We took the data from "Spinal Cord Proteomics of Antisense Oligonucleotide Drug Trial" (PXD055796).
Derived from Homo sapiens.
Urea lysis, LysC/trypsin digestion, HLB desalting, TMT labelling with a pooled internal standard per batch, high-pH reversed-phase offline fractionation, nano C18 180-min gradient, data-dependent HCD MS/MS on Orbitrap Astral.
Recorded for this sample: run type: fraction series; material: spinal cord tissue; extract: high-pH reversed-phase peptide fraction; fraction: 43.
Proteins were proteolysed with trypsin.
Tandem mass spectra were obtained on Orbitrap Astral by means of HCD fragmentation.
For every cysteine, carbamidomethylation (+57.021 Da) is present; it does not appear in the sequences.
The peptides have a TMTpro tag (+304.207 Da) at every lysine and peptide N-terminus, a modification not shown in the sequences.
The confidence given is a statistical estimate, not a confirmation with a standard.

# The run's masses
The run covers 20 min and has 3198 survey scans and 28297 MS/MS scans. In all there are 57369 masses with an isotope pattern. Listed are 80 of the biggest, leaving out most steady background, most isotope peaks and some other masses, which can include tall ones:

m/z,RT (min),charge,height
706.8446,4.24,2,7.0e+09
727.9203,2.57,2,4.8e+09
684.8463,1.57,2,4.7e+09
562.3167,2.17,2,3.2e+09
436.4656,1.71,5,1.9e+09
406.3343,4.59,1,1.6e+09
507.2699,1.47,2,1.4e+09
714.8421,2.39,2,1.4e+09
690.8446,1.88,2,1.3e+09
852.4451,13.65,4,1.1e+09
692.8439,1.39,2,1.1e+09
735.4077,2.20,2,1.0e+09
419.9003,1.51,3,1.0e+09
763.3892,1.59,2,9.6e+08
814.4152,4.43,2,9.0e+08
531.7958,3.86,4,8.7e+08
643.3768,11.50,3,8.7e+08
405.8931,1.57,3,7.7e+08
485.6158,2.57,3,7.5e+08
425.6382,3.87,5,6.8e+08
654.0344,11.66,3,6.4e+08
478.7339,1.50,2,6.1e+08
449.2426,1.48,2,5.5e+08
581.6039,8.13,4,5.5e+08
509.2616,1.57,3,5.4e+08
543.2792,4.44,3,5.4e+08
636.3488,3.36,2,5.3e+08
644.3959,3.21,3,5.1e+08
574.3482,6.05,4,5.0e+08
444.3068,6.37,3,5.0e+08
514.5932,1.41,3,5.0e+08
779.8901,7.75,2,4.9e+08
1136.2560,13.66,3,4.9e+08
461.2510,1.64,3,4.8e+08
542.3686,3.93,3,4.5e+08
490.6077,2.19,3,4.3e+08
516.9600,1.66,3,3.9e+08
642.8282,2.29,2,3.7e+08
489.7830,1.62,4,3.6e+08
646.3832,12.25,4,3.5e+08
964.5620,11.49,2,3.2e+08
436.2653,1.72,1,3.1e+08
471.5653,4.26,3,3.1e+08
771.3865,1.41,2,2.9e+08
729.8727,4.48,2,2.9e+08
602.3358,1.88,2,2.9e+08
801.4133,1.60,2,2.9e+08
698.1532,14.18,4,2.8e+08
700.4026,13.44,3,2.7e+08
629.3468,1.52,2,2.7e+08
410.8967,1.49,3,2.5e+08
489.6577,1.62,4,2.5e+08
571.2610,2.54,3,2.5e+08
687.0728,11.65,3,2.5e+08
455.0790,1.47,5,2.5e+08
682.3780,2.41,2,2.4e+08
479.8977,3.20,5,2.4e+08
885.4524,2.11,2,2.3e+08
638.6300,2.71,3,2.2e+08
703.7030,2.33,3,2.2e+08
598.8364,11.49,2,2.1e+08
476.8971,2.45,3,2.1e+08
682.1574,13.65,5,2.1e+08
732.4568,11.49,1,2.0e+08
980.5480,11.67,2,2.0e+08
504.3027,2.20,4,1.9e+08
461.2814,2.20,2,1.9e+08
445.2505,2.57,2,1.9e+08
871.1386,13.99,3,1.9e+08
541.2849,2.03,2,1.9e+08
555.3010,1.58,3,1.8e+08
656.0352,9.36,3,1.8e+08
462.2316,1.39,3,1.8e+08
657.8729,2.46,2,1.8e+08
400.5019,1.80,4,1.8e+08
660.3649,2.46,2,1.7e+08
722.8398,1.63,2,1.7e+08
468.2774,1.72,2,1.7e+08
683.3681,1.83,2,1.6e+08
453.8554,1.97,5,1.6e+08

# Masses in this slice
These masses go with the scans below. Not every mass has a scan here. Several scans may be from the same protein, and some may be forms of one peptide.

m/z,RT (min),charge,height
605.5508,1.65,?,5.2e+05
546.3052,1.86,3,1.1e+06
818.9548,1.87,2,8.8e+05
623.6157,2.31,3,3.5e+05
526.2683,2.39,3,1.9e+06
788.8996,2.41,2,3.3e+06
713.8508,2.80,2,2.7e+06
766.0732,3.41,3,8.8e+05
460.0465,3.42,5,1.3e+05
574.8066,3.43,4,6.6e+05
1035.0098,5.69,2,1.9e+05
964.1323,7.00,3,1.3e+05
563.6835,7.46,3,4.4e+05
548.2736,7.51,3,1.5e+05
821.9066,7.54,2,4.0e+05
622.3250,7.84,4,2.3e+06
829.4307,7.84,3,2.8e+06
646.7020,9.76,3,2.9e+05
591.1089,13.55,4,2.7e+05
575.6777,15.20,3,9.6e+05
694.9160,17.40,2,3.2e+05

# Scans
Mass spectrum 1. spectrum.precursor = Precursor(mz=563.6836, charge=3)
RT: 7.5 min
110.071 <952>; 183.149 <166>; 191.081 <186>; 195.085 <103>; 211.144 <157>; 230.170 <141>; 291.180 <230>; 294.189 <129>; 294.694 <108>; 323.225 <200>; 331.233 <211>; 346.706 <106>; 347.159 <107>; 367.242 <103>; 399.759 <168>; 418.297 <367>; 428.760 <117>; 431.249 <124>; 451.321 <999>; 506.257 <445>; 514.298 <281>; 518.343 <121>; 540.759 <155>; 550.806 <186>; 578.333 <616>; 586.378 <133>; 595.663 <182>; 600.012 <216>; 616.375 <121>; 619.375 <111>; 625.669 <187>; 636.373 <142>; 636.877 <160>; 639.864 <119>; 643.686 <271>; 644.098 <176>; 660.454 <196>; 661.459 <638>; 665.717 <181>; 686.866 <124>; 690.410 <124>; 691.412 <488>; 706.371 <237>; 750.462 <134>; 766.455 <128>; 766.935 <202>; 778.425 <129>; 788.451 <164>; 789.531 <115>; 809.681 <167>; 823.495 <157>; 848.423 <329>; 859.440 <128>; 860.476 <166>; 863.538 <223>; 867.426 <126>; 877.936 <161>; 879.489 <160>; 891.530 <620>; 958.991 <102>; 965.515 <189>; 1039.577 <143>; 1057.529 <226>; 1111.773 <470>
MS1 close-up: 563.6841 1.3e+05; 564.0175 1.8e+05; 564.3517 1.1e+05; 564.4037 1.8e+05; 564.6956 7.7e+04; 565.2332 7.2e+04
Annotated peaks:
- y(1) +K, 451.321
- y(3) +PI, 661.459
- y(3)^2, 331.233
- y(4)^2 +H, 399.759
- y(8)^2, 636.373
- b(1) +I, 418.297
- b(2) +C, 578.333
- b(3) +I, 691.412
- b(5) +LS, 891.530
- a(5), 863.538
- immonium H, 110.071
- y(8)^2 isotope, 636.877
Peptide: ICILSHPIK
Assignment confidence: 98%
Other possibilities: none in contention

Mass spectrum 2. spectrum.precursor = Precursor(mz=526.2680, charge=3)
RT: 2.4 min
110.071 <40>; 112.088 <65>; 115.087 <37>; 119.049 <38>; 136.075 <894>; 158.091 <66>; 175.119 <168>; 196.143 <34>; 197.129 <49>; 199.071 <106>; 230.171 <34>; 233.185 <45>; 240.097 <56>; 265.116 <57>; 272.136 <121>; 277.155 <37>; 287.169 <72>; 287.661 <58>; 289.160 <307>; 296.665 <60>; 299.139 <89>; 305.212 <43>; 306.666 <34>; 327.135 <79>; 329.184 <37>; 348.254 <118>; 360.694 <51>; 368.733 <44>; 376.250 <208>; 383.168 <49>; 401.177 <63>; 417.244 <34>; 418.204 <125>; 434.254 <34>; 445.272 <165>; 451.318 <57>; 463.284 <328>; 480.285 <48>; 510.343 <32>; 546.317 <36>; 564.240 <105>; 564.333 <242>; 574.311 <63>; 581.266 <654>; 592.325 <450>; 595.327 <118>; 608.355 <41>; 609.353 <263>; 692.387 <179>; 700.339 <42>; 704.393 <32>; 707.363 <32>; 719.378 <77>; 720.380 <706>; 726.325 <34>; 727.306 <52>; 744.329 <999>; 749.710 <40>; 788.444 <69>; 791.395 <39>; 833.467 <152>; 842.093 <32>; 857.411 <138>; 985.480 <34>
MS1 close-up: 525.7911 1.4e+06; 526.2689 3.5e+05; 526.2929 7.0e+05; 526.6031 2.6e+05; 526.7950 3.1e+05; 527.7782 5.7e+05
Annotated peaks:
- y(1) +R, 175.119
- y(2) +N, 289.160
- y(3) +E, 418.204
- y(4) +Y, 581.266
- y(5) +Y, 744.329
- y(6) +I, 857.411
- y(7) +Q, 985.480
- b(1) +A, 376.250
- b(2) +S, 463.284
- b(3) +E, 592.325
- b(4) +Q, 720.380
- b(5) +I, 833.467
- y(1)-NH3, 158.091
- y(2)-NH3, 272.136
- y(3)-NH3, 401.177
- y(4)-NH3, 564.240
- y(5)-H2O, 726.325
- y(5)-NH3, 727.306
- b(2)-H2O, 445.272
- b(3)-H2O, 574.311
- a(1), 348.254
- a(3), 564.333
- a(4), 692.387
- int IY, 277.155
- int YY-CO, 299.139
- int YY, 327.135
- immonium R-NH3, 112.088
- immonium Y, 136.075
- tag ion, 305.212
Peptide: ASEQIYYENR
Assignment confidence: 99%
Other possibilities: none in contention

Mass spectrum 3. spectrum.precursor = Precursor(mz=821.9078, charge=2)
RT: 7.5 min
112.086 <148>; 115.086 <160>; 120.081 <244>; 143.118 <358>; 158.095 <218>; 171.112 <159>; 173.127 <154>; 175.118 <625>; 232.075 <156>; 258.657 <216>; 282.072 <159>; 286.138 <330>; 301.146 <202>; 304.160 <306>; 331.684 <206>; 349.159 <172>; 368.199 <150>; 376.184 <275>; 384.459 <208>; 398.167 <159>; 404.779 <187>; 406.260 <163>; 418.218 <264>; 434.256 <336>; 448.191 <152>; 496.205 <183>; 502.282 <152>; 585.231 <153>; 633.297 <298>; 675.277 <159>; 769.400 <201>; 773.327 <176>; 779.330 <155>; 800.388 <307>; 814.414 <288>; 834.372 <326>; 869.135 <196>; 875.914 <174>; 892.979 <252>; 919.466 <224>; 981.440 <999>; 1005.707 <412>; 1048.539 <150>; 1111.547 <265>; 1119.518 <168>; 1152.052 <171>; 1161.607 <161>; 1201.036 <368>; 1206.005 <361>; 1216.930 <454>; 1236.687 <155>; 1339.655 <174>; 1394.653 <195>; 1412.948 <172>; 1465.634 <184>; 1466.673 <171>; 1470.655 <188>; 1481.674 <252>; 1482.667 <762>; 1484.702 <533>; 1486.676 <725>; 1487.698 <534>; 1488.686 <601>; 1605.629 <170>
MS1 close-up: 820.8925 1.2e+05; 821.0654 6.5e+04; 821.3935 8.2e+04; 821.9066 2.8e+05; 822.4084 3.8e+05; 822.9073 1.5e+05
Annotated peaks:
- y(1) +R, 175.118
- y(2) +E, 304.160
- y(7), 834.372
- y(8) +F, 981.440
- b(1) +E, 434.256
- b(7), 1111.547
- b(9) +VE, 1339.655
- y(5)-NH3, 675.277
- a(1), 406.260
- int LDF, 376.184
- immonium R-NH3, 112.086
- immonium F, 120.081
Peptide: ELDFAACVEER
Assignment confidence: 98%
Other possibilities: none in contention

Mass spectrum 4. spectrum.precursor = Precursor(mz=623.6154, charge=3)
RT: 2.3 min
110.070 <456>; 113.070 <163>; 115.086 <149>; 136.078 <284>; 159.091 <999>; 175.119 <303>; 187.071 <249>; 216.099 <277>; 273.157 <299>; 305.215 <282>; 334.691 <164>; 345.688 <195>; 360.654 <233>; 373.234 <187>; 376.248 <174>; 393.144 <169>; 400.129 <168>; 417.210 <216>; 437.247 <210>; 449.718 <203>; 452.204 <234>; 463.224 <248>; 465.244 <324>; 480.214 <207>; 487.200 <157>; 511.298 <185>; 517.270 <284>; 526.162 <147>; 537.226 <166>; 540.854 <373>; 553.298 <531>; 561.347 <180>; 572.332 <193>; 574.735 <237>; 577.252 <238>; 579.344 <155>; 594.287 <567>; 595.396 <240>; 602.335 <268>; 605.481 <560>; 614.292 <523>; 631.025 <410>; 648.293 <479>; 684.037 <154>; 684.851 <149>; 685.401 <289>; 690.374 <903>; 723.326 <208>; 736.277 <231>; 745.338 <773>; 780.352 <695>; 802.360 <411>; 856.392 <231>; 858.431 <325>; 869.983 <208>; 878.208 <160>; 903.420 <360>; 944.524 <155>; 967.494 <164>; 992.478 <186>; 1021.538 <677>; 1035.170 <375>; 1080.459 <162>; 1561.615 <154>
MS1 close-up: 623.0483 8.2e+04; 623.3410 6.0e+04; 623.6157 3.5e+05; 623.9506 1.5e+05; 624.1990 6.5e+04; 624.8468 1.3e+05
Annotated peaks:
- y(1) +R, 175.119
- y(4) +CNQ, 577.252
- y(5) +A, 648.293
- y(6) +P, 745.338
- y(7) +G, 802.360
- y(8) +T, 903.420
- y(8)^2, 452.204
- b(1) +C, 465.244
- b(2) +E, 594.287
- b(3) +E, 723.326
- b(4) +G, 780.352
- a(1), 437.247
- immonium W, 159.091
- tag ion, 305.215
Peptide: CEEGWTGPACNQR
Assignment confidence: 99%
Other possibilities: none in contention

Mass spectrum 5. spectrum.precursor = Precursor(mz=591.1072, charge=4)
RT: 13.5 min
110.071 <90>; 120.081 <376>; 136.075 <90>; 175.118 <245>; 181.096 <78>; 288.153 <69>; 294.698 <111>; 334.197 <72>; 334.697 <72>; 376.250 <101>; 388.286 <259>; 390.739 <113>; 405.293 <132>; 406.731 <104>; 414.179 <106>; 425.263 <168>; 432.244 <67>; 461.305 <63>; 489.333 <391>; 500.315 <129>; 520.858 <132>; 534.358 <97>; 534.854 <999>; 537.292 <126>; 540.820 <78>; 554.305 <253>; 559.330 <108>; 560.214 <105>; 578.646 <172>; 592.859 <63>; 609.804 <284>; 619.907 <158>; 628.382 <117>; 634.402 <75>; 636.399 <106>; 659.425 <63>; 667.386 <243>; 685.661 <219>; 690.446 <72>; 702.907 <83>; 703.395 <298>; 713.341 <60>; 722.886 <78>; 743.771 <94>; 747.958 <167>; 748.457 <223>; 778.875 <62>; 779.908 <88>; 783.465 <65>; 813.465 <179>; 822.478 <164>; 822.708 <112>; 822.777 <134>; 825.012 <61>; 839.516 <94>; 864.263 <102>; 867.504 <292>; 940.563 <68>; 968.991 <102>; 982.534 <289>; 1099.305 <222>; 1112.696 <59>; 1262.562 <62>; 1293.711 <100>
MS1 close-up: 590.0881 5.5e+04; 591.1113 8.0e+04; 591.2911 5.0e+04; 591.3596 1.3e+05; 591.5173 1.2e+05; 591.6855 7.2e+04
Annotated peaks:
- y(1) +R, 175.118
- y(3) +HL, 425.263
- y(4) +E, 554.305
- y(5) +I, 667.386
- y(5)^2, 334.197
- y(6)^2 +I, 390.739
- y(7) +S, 867.504
- y(8) +D, 982.534
- y(11) +PTI, 1293.711
- b(1) +A, 376.250
- b(2) +L, 489.333
- b(3) +F, 636.399
- b(4)^2 +K, 534.854
- b(7)^2 +PTI, 690.446
- b(8)^2 +D, 747.958
- immonium H, 110.071
- immonium F, 120.081
- b(8)^2 isotope, 748.457
Peptide: ALFKPTIDSIIEHLR
Assignment confidence: 99%
Other possibilities: none in contention

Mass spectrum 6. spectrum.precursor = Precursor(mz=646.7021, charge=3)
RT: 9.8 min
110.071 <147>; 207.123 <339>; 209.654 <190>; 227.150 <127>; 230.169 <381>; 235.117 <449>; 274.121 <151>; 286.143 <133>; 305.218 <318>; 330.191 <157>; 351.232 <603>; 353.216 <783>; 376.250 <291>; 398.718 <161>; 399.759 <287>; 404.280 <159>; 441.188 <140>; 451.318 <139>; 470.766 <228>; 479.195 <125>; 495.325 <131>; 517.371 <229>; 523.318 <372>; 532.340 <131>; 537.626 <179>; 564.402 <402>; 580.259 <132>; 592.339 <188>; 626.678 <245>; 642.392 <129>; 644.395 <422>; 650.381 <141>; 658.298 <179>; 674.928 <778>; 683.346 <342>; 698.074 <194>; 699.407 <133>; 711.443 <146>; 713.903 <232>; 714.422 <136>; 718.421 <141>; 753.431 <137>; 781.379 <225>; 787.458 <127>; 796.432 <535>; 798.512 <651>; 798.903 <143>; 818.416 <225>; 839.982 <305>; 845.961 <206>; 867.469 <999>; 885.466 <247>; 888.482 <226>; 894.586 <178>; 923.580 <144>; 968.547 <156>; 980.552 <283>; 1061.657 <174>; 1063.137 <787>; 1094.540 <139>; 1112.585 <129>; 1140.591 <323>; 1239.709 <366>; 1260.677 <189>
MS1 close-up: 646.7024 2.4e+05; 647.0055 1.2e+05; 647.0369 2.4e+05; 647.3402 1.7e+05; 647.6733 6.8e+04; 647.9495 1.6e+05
Annotated peaks:
- y(1) +K, 451.318
- y(2) +L, 564.402
- y(3)^2 +H, 351.232
- y(4) +P, 798.512
- y(4)^2, 399.759
- b(1) +A, 376.250
- b(2) +F, 523.318
- b(3) +C, 683.346
- b(4) +L, 796.432
- b(5) +A, 867.469
- b(6) +L, 980.552
- b(7) +C, 1140.591
- a(2), 495.325
- a(7), 1112.585
- immonium H, 110.071
Peptide: AFCLALCPHLK
Assignment confidence: 99%
Other possibilities: none in contention

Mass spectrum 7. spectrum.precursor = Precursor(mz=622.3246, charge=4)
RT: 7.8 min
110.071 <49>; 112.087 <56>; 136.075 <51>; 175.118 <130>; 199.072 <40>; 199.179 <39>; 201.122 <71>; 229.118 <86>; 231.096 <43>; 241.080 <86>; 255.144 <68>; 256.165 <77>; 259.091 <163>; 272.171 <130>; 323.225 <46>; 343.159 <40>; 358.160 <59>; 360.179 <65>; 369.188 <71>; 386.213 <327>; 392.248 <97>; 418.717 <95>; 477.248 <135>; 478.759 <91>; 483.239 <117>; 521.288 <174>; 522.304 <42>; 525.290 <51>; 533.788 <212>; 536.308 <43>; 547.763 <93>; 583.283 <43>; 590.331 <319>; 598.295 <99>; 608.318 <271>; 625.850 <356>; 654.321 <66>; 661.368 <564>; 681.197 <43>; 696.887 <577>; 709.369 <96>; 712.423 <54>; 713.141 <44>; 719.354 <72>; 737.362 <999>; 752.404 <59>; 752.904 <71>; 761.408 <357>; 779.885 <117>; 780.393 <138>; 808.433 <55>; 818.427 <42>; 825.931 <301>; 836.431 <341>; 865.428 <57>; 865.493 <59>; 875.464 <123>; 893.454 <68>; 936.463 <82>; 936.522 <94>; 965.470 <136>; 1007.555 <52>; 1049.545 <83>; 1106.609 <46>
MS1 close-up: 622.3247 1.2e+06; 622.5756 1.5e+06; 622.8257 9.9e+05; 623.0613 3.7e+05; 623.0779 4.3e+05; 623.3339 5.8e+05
Annotated peaks:
- y(1) +R, 175.118
- y(2) +P, 272.171
- y(3) +N, 386.213
- y(5) +PD, 598.295
- y(8)^2 +AQR, 477.248
- y(9)^2 +I, 533.788
- y(10)^2 +I, 590.331
- y(11)^2 +A, 625.850
- y(12)^2 +A, 661.368
- y(13)^2 +A, 696.887
- y(14)^2 +E, 761.408
- y(15)^2 +E, 825.931
- y(16)^2 +V, 875.464
- b(1) +S, 392.248
- b(2) +E, 521.288
- b(3) +S, 608.318
- b(4) +E, 737.362
- b(5) +V, 836.431
- b(6) +E, 965.470
- y(2)-NH3, 255.144
- y(3)-NH3, 369.188
- y(7)-NH3, 865.428
- y(8)-NH3, 936.463
- y(9)-NH3, 1049.545
- y(14)-H2O^2, 752.404
- b(4)-H2O, 719.354
- b(5)-H2O, 818.427
- a(4), 709.369
- a(5), 808.433
- int EV-CO, 201.122
- int EV, 229.118
- int EE-CO, 231.096
- int EE-H2O, 241.080
- int AAI, 256.165
- int EE, 259.091
- int EAAA, 343.159
- int EVE, 358.160
- immonium R-NH3, 112.087
- y(14)-H2O^2 isotope, 752.904
Peptide: SESEVEEAAAIIAQRPDNPR
Assignment confidence: 99%
Other possibilities: none in contention

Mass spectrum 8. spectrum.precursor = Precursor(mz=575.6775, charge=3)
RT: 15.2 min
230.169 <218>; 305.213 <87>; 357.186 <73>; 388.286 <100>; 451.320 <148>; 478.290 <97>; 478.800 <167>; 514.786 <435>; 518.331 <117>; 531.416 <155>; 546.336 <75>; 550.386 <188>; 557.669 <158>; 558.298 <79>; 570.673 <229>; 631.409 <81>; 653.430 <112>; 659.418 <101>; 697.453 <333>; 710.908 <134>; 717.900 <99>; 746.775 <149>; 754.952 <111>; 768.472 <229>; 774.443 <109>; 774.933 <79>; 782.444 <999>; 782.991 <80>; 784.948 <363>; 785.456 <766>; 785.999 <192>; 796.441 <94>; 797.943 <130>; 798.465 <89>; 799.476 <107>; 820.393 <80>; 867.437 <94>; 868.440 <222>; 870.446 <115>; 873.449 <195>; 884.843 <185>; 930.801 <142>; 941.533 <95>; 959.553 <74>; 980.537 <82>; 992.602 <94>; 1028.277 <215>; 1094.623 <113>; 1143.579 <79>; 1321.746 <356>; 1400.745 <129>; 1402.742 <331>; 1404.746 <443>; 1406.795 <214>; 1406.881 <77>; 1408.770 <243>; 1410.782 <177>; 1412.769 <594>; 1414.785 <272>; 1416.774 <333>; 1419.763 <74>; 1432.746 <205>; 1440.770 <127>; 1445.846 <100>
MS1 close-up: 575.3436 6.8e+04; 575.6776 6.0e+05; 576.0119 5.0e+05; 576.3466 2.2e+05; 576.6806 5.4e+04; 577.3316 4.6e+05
Annotated peaks: none
Peptide: none found

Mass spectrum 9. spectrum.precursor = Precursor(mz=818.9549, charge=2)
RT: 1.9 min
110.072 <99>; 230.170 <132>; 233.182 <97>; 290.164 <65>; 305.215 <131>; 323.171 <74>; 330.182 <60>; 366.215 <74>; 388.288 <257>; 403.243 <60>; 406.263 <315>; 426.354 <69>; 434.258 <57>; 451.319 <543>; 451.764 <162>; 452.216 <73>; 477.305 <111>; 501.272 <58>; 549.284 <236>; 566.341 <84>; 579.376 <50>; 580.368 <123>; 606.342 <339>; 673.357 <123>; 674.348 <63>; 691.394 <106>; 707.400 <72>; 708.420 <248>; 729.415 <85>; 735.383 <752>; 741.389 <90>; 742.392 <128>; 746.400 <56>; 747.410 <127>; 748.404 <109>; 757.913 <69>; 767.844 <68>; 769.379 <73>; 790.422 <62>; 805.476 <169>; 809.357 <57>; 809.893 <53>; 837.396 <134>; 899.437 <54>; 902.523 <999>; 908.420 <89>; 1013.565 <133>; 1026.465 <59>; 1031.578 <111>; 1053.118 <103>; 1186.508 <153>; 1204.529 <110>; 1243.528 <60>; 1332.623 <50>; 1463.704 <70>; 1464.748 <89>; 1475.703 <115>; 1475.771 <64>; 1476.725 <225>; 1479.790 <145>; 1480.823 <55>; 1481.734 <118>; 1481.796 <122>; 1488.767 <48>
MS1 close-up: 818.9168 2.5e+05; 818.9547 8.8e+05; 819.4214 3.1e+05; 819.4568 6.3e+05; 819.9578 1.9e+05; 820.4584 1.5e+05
Annotated peaks:
- y(1) +K, 451.319
- y(2) +E, 580.368
- y(3) +Q, 708.420
- y(4) +P, 805.476
- y(4)^2, 403.243
- y(5) +P, 902.523
- y(5)^2, 451.764
- y(6) +E, 1031.578
- b(1) +T, 406.263
- b(2) +A, 477.305
- b(3) +E, 606.342
- b(4) +E, 735.383
- y(3)-NH3, 691.394
- y(6)-H2O, 1013.565
- int PPQ, 323.171
- int EPPQ, 452.216
- tag ion, 305.215
Peptide: TAEEPPQEK
Assignment confidence: 99%
Other possibilities: none in contention

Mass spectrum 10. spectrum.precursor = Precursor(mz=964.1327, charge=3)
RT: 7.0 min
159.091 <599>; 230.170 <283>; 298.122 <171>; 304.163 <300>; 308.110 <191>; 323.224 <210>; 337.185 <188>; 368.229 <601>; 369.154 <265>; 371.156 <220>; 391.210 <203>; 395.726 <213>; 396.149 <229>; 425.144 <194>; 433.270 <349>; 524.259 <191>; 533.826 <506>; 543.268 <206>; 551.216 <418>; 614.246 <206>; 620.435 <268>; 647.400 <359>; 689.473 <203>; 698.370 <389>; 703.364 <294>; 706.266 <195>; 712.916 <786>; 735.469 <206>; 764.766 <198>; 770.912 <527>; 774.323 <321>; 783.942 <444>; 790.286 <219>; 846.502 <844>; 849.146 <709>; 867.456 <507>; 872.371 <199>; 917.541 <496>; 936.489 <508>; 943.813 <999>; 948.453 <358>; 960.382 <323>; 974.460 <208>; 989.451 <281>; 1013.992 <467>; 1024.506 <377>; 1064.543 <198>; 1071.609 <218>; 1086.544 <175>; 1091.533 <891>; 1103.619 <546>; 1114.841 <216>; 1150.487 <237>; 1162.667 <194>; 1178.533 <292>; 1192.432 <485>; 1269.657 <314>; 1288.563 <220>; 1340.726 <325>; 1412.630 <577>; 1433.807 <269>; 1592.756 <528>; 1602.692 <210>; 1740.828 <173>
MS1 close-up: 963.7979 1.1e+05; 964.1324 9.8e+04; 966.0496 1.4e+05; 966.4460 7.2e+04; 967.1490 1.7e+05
Annotated peaks:
- y(2) +ER, 304.163
- y(11), 1412.630
- b(1) +Q, 433.270
- b(3) +IT, 647.400
- b(5) +AQ, 846.502
- b(6) +A, 917.541
- b(7) +W, 1103.619
- immonium W, 159.091
Peptide: QITAQAWDGTTDYQ[Deamidated]VEETSRER via the M+1 peak
Assignment confidence: 65%
Other possibilities: none in contention

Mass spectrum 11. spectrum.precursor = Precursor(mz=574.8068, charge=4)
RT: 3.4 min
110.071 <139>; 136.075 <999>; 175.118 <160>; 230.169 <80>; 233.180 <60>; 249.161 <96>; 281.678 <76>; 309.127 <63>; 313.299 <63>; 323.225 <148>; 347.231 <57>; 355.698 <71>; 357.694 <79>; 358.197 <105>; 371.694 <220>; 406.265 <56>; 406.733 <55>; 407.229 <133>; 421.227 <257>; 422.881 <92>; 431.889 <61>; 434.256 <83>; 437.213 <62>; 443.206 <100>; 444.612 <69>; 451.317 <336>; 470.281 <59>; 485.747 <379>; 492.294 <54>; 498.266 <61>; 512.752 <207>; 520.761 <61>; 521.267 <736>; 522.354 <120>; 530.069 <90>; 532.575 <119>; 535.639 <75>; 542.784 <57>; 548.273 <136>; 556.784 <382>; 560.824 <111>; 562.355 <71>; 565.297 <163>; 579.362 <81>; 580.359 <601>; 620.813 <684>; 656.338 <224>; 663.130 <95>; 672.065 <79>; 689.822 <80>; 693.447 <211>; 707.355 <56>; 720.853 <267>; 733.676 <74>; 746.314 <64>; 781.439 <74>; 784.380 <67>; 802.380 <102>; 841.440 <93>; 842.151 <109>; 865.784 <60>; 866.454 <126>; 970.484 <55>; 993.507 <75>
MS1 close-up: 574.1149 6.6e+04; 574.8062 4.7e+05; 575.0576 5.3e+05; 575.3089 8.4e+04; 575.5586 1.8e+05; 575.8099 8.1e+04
Annotated peaks:
- y(1) +K, 451.317
- y(2) +E, 580.359
- y(3) +I, 693.447
- y(3)^2, 347.231
- b(4)^2, 371.694
- b(5) +V, 841.440
- b(5)^2, 421.227
- b(6) +E, 970.484
- b(6)^2, 485.747
- b(7)^2 +A, 521.267
- b(8)^2 +A, 556.784
- b(9)^2 +Q, 620.813
- b(10)^2 +A, 656.338
- b(11)^2 +E, 720.853
- b(12)^2 +Y, 802.380
- y(2)-H2O, 562.355
- y(2)-H2O^2, 281.678
- b(7)-NH3^2, 512.752
- b(8)-NH3^2, 548.273
- immonium H, 110.071
- immonium Y, 136.075
Peptide: GHENVEAAQAEYIEK
Assignment confidence: 99%
Other possibilities: none in contention

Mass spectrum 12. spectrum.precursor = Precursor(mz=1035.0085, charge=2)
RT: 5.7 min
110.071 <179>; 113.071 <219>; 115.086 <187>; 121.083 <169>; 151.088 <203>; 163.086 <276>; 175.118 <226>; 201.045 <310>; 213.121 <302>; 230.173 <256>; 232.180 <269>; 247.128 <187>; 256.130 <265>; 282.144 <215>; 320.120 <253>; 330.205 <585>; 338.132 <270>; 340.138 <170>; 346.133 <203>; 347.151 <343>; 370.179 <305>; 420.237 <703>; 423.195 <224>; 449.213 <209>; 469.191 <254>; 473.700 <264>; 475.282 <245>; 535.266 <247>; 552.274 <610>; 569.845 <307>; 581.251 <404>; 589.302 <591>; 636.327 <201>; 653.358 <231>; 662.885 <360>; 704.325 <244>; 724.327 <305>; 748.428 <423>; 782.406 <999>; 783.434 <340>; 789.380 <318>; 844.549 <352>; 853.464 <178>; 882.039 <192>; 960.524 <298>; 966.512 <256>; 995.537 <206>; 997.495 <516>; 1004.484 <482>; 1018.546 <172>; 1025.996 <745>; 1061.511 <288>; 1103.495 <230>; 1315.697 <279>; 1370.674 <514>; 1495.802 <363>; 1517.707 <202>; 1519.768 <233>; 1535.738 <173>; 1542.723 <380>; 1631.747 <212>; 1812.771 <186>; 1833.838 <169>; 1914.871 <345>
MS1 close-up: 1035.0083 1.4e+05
Annotated peaks: none
Peptide: no reliable match

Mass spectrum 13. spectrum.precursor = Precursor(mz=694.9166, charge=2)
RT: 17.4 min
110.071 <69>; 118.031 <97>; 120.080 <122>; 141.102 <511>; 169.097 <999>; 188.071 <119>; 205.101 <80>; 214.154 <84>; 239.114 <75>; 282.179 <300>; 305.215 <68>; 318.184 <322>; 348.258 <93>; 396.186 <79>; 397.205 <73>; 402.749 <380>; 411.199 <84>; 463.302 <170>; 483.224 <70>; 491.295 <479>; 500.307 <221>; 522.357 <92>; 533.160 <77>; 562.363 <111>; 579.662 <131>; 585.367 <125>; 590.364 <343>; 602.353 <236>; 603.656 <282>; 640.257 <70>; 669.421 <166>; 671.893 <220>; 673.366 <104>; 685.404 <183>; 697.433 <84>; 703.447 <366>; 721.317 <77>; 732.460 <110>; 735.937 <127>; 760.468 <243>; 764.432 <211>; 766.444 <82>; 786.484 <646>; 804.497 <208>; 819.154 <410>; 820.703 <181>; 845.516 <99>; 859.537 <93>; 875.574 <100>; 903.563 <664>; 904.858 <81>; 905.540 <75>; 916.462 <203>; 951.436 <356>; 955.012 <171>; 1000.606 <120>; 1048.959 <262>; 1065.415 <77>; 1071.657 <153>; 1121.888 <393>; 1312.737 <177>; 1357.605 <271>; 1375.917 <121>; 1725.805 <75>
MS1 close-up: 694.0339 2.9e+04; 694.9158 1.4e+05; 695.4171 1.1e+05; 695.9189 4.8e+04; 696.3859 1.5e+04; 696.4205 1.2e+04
Annotated peaks:
- y(1) +W, 205.101
- y(2) +I, 318.184
- b(1) +W, 491.295
- b(2) +V, 590.364
- b(3) +I, 703.447
- b(4) +T, 804.497
- b(5) +V, 903.563
- b(6) +P, 1000.606
- b(7) +A, 1071.657
- b(4)-H2O, 786.484
- a(1), 463.302
- a(2), 562.363
- a(5), 875.574
- tag ion, 305.215
Peptide: WVITVPAIW
Assignment confidence: 80%
Other possibilities: WVLTVPAIW (15%)

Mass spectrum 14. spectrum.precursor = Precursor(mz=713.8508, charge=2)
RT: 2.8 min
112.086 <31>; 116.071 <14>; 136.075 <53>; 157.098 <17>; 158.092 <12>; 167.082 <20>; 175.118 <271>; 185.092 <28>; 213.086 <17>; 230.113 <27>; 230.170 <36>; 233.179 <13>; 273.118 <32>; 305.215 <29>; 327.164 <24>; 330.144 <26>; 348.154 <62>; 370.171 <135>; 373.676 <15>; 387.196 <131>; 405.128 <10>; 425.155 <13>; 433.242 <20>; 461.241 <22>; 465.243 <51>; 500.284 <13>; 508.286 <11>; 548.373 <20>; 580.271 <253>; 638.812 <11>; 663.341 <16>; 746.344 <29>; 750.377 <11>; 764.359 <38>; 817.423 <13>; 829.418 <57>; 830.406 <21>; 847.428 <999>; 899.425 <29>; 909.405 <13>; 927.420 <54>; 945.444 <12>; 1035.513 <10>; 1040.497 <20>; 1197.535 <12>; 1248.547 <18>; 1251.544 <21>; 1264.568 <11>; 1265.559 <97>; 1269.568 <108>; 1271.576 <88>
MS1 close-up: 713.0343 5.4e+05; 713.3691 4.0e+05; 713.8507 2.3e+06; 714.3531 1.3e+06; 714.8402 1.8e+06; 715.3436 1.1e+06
Annotated peaks:
- y(1) +R, 175.118
- y(3) +PD, 387.196
- y(4) +I, 500.284
- y(5) +Y, 663.341
- y(6) +S, 750.377
- y(7) +P, 847.428
- b(1) +C, 465.243
- b(2) +D, 580.271
- b(4) +PS, 764.359
- b(5) +Y, 927.420
- b(6) +I, 1040.497
- y(1)-NH3, 158.092
- y(2)-NH3, 273.118
- y(3)-NH3, 370.171
- y(7)-H2O, 829.418
- y(7)-NH3, 830.406
- y(8)-NH3, 945.444
- b(4)-H2O, 746.344
- b(5)-H2O, 909.405
- a(5), 899.425
- int PS-CO, 157.098
- int PS-H2O, 167.082
- int PS, 185.092
- int DP, 213.086
- int PSY-H2O, 330.144
- int PSY, 348.154
- int PSYI, 461.241
- immonium R-NH3, 112.086
- immonium Y, 136.075
- tag ion, 305.215
Peptide: CDPSYIPDR
Assignment confidence: 99%
Other possibilities: none in contention

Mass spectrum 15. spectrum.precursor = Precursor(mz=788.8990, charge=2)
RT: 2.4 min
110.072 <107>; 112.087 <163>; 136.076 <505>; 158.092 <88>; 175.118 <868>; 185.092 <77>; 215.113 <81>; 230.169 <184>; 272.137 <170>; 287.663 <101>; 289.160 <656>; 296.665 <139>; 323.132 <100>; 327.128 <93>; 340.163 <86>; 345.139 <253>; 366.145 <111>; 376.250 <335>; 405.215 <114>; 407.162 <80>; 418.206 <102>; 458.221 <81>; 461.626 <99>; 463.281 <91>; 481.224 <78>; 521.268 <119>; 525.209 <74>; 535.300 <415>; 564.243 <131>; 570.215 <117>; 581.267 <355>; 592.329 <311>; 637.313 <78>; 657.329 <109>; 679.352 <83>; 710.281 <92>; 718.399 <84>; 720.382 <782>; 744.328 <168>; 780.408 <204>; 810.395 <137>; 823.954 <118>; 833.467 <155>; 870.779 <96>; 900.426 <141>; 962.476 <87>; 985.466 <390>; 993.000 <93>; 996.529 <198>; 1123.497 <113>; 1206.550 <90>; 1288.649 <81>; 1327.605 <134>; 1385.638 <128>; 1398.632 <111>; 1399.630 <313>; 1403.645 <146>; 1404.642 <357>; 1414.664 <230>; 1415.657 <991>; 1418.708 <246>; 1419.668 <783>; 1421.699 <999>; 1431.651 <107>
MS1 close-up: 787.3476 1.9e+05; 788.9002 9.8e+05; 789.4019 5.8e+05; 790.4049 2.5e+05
Same neutral mass as scan 2, in a different charge state and at about the same time. The peaks in common include that scan's b(4), b(5), y(1), y(2), y(3), y(4), y(5) and y(7).
Annotated peaks:
- y(1) +R, 175.118
- y(2) +N, 289.160
- y(3) +E, 418.206
- y(4) +Y, 581.267
- y(5) +Y, 744.328
- y(7) +QI, 985.466
- b(1) +A, 376.250
- b(2) +S, 463.281
- b(3) +E, 592.329
- b(4) +Q, 720.382
- b(5) +I, 833.467
- b(6) +Y, 996.529
- y(1)-NH3, 158.092
- y(2)-NH3, 272.137
- y(4)-NH3, 564.243
- b(9)-NH3, 1385.638
- int SEQ-H2O, 327.128
- int SEQ, 345.139
- int SEQI, 458.221
- int YYEN, 570.215
- immonium R-NH3, 112.087
- immonium Y, 136.076
Peptide: ASEQIYYENR
Assignment confidence: 99%
Other possibilities: none in contention

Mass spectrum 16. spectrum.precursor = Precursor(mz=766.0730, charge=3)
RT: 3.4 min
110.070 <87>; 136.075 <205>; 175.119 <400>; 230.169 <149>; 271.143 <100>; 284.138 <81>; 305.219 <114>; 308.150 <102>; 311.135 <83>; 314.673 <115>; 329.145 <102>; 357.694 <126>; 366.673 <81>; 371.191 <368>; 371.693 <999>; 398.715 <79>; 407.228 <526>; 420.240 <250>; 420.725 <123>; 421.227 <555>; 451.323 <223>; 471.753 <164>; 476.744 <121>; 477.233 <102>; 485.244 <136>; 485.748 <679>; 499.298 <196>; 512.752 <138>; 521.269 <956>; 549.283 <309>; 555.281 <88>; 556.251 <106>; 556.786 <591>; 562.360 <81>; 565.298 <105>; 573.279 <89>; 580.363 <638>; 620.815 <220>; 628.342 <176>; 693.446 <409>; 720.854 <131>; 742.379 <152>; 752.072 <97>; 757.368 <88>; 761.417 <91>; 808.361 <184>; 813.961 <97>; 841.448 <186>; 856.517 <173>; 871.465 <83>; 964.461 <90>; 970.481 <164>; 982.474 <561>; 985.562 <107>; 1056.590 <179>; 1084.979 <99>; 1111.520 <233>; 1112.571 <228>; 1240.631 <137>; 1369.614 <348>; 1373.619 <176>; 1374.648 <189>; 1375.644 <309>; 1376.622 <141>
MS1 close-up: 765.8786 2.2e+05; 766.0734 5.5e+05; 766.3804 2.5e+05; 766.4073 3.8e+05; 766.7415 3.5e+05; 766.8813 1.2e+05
The same neutral mass as scan 11, at another charge and at about the same time. Recurring here: that scan's b(6)^2, b(7)^2, b(8)^2, b(9)^2, b(11)^2, y(1), y(2) and y(3).
Annotated peaks:
- y(1) +K, 451.323
- y(2) +E, 580.363
- y(3) +I, 693.446
- y(4) +Y, 856.517
- y(5) +E, 985.562
- y(6) +A, 1056.590
- b(2) +GH, 499.298
- b(3) +E, 628.342
- b(3)^2, 314.673
- b(4) +N, 742.379
- b(4)^2, 371.693
- b(5) +V, 841.448
- b(5)^2, 421.227
- b(6) +E, 970.481
- b(6)^2, 485.748
- b(7)^2 +A, 521.269
- b(8) +A, 1112.571
- b(8)^2, 556.786
- b(9) +Q, 1240.631
- b(9)^2, 620.815
- b(11)^2 +AE, 720.854
- y(2)-H2O, 562.360
- y(4)-NH3^2, 420.240
- b(6)-H2O^2, 476.744
- b(6)-NH3^2, 477.233
- b(7)-NH3^2, 512.752
- int QAE-H2O, 311.135
- int QAE, 329.145
- int VEAA, 371.191
- immonium H, 110.070
- immonium Y, 136.075
Peptide: GHENVEAAQAEYIEK
Assignment confidence: 99%
Other possibilities: none in contention

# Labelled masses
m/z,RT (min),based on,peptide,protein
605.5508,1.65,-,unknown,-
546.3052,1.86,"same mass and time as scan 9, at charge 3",TAEEPPQEK,HTATSF1
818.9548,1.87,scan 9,TAEEPPQEK,HTATSF1
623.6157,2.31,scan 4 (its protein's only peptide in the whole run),CEEGWTGPACNQR,TENM3 (rests on one peptide)
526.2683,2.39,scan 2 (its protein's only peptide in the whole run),ASEQIYYENR,ANTXR1 (rests on one peptide)
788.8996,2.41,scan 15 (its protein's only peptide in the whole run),ASEQIYYENR,ANTXR1 (rests on one peptide)
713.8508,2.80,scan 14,CDPSYIPDR,GDI1
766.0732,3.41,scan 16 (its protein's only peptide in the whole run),GHENVEAAQAEYIEK,PCCB (rests on one peptide)
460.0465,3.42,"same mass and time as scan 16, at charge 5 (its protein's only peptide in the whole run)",GHENVEAAQAEYIEK,PCCB (rests on one peptide)
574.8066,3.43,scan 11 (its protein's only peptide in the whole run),GHENVEAAQAEYIEK,PCCB (rests on one peptide)
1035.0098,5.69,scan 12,unknown,-
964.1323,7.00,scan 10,QITAQAWDGTTDYQ[Deamidated]VEETSRER via the M+1 peak (uncertain),"HTATSF1, if the peptide is right"
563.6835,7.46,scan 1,ICILSHPIK,GDI1 (or a close relative)
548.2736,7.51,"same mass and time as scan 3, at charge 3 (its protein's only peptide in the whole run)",ELDFAACVEER,SYBU (rests on one peptide)
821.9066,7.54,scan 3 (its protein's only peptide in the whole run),ELDFAACVEER,SYBU (rests on one peptide)
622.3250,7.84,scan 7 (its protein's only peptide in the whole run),SESEVEEAAAIIAQRPDNPR,DBN1 (rests on one peptide)
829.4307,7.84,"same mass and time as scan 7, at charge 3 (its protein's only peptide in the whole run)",SESEVEEAAAIIAQRPDNPR,DBN1 (rests on one peptide)
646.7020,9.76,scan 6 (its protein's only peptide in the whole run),AFCLALCPHLK,ZFYVE9 (rests on one peptide)
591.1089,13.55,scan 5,ALFKPTIDSIIEHLR,HSPA12A
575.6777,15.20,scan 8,unknown,-
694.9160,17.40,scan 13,WVITVPAIW (I or L uncertain),HSPA12A (or a close relative)

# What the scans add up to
- Scans 1 and 14: 2 peptides of Rab GDP dissociation inhibitor alpha (GDI1, P31150). These scans cover residues 282-290 and 301-309 of its 447 residues. 1 of the peptides could also come from a close relative.
- Scans 5 and 13: 2 peptides of Heat shock 70 kDa protein 12A (HSPA12A, O43301). These scans cover residues 199-207 and 450-464 of its 675 residues. 1 of the peptides could also come from a close relative.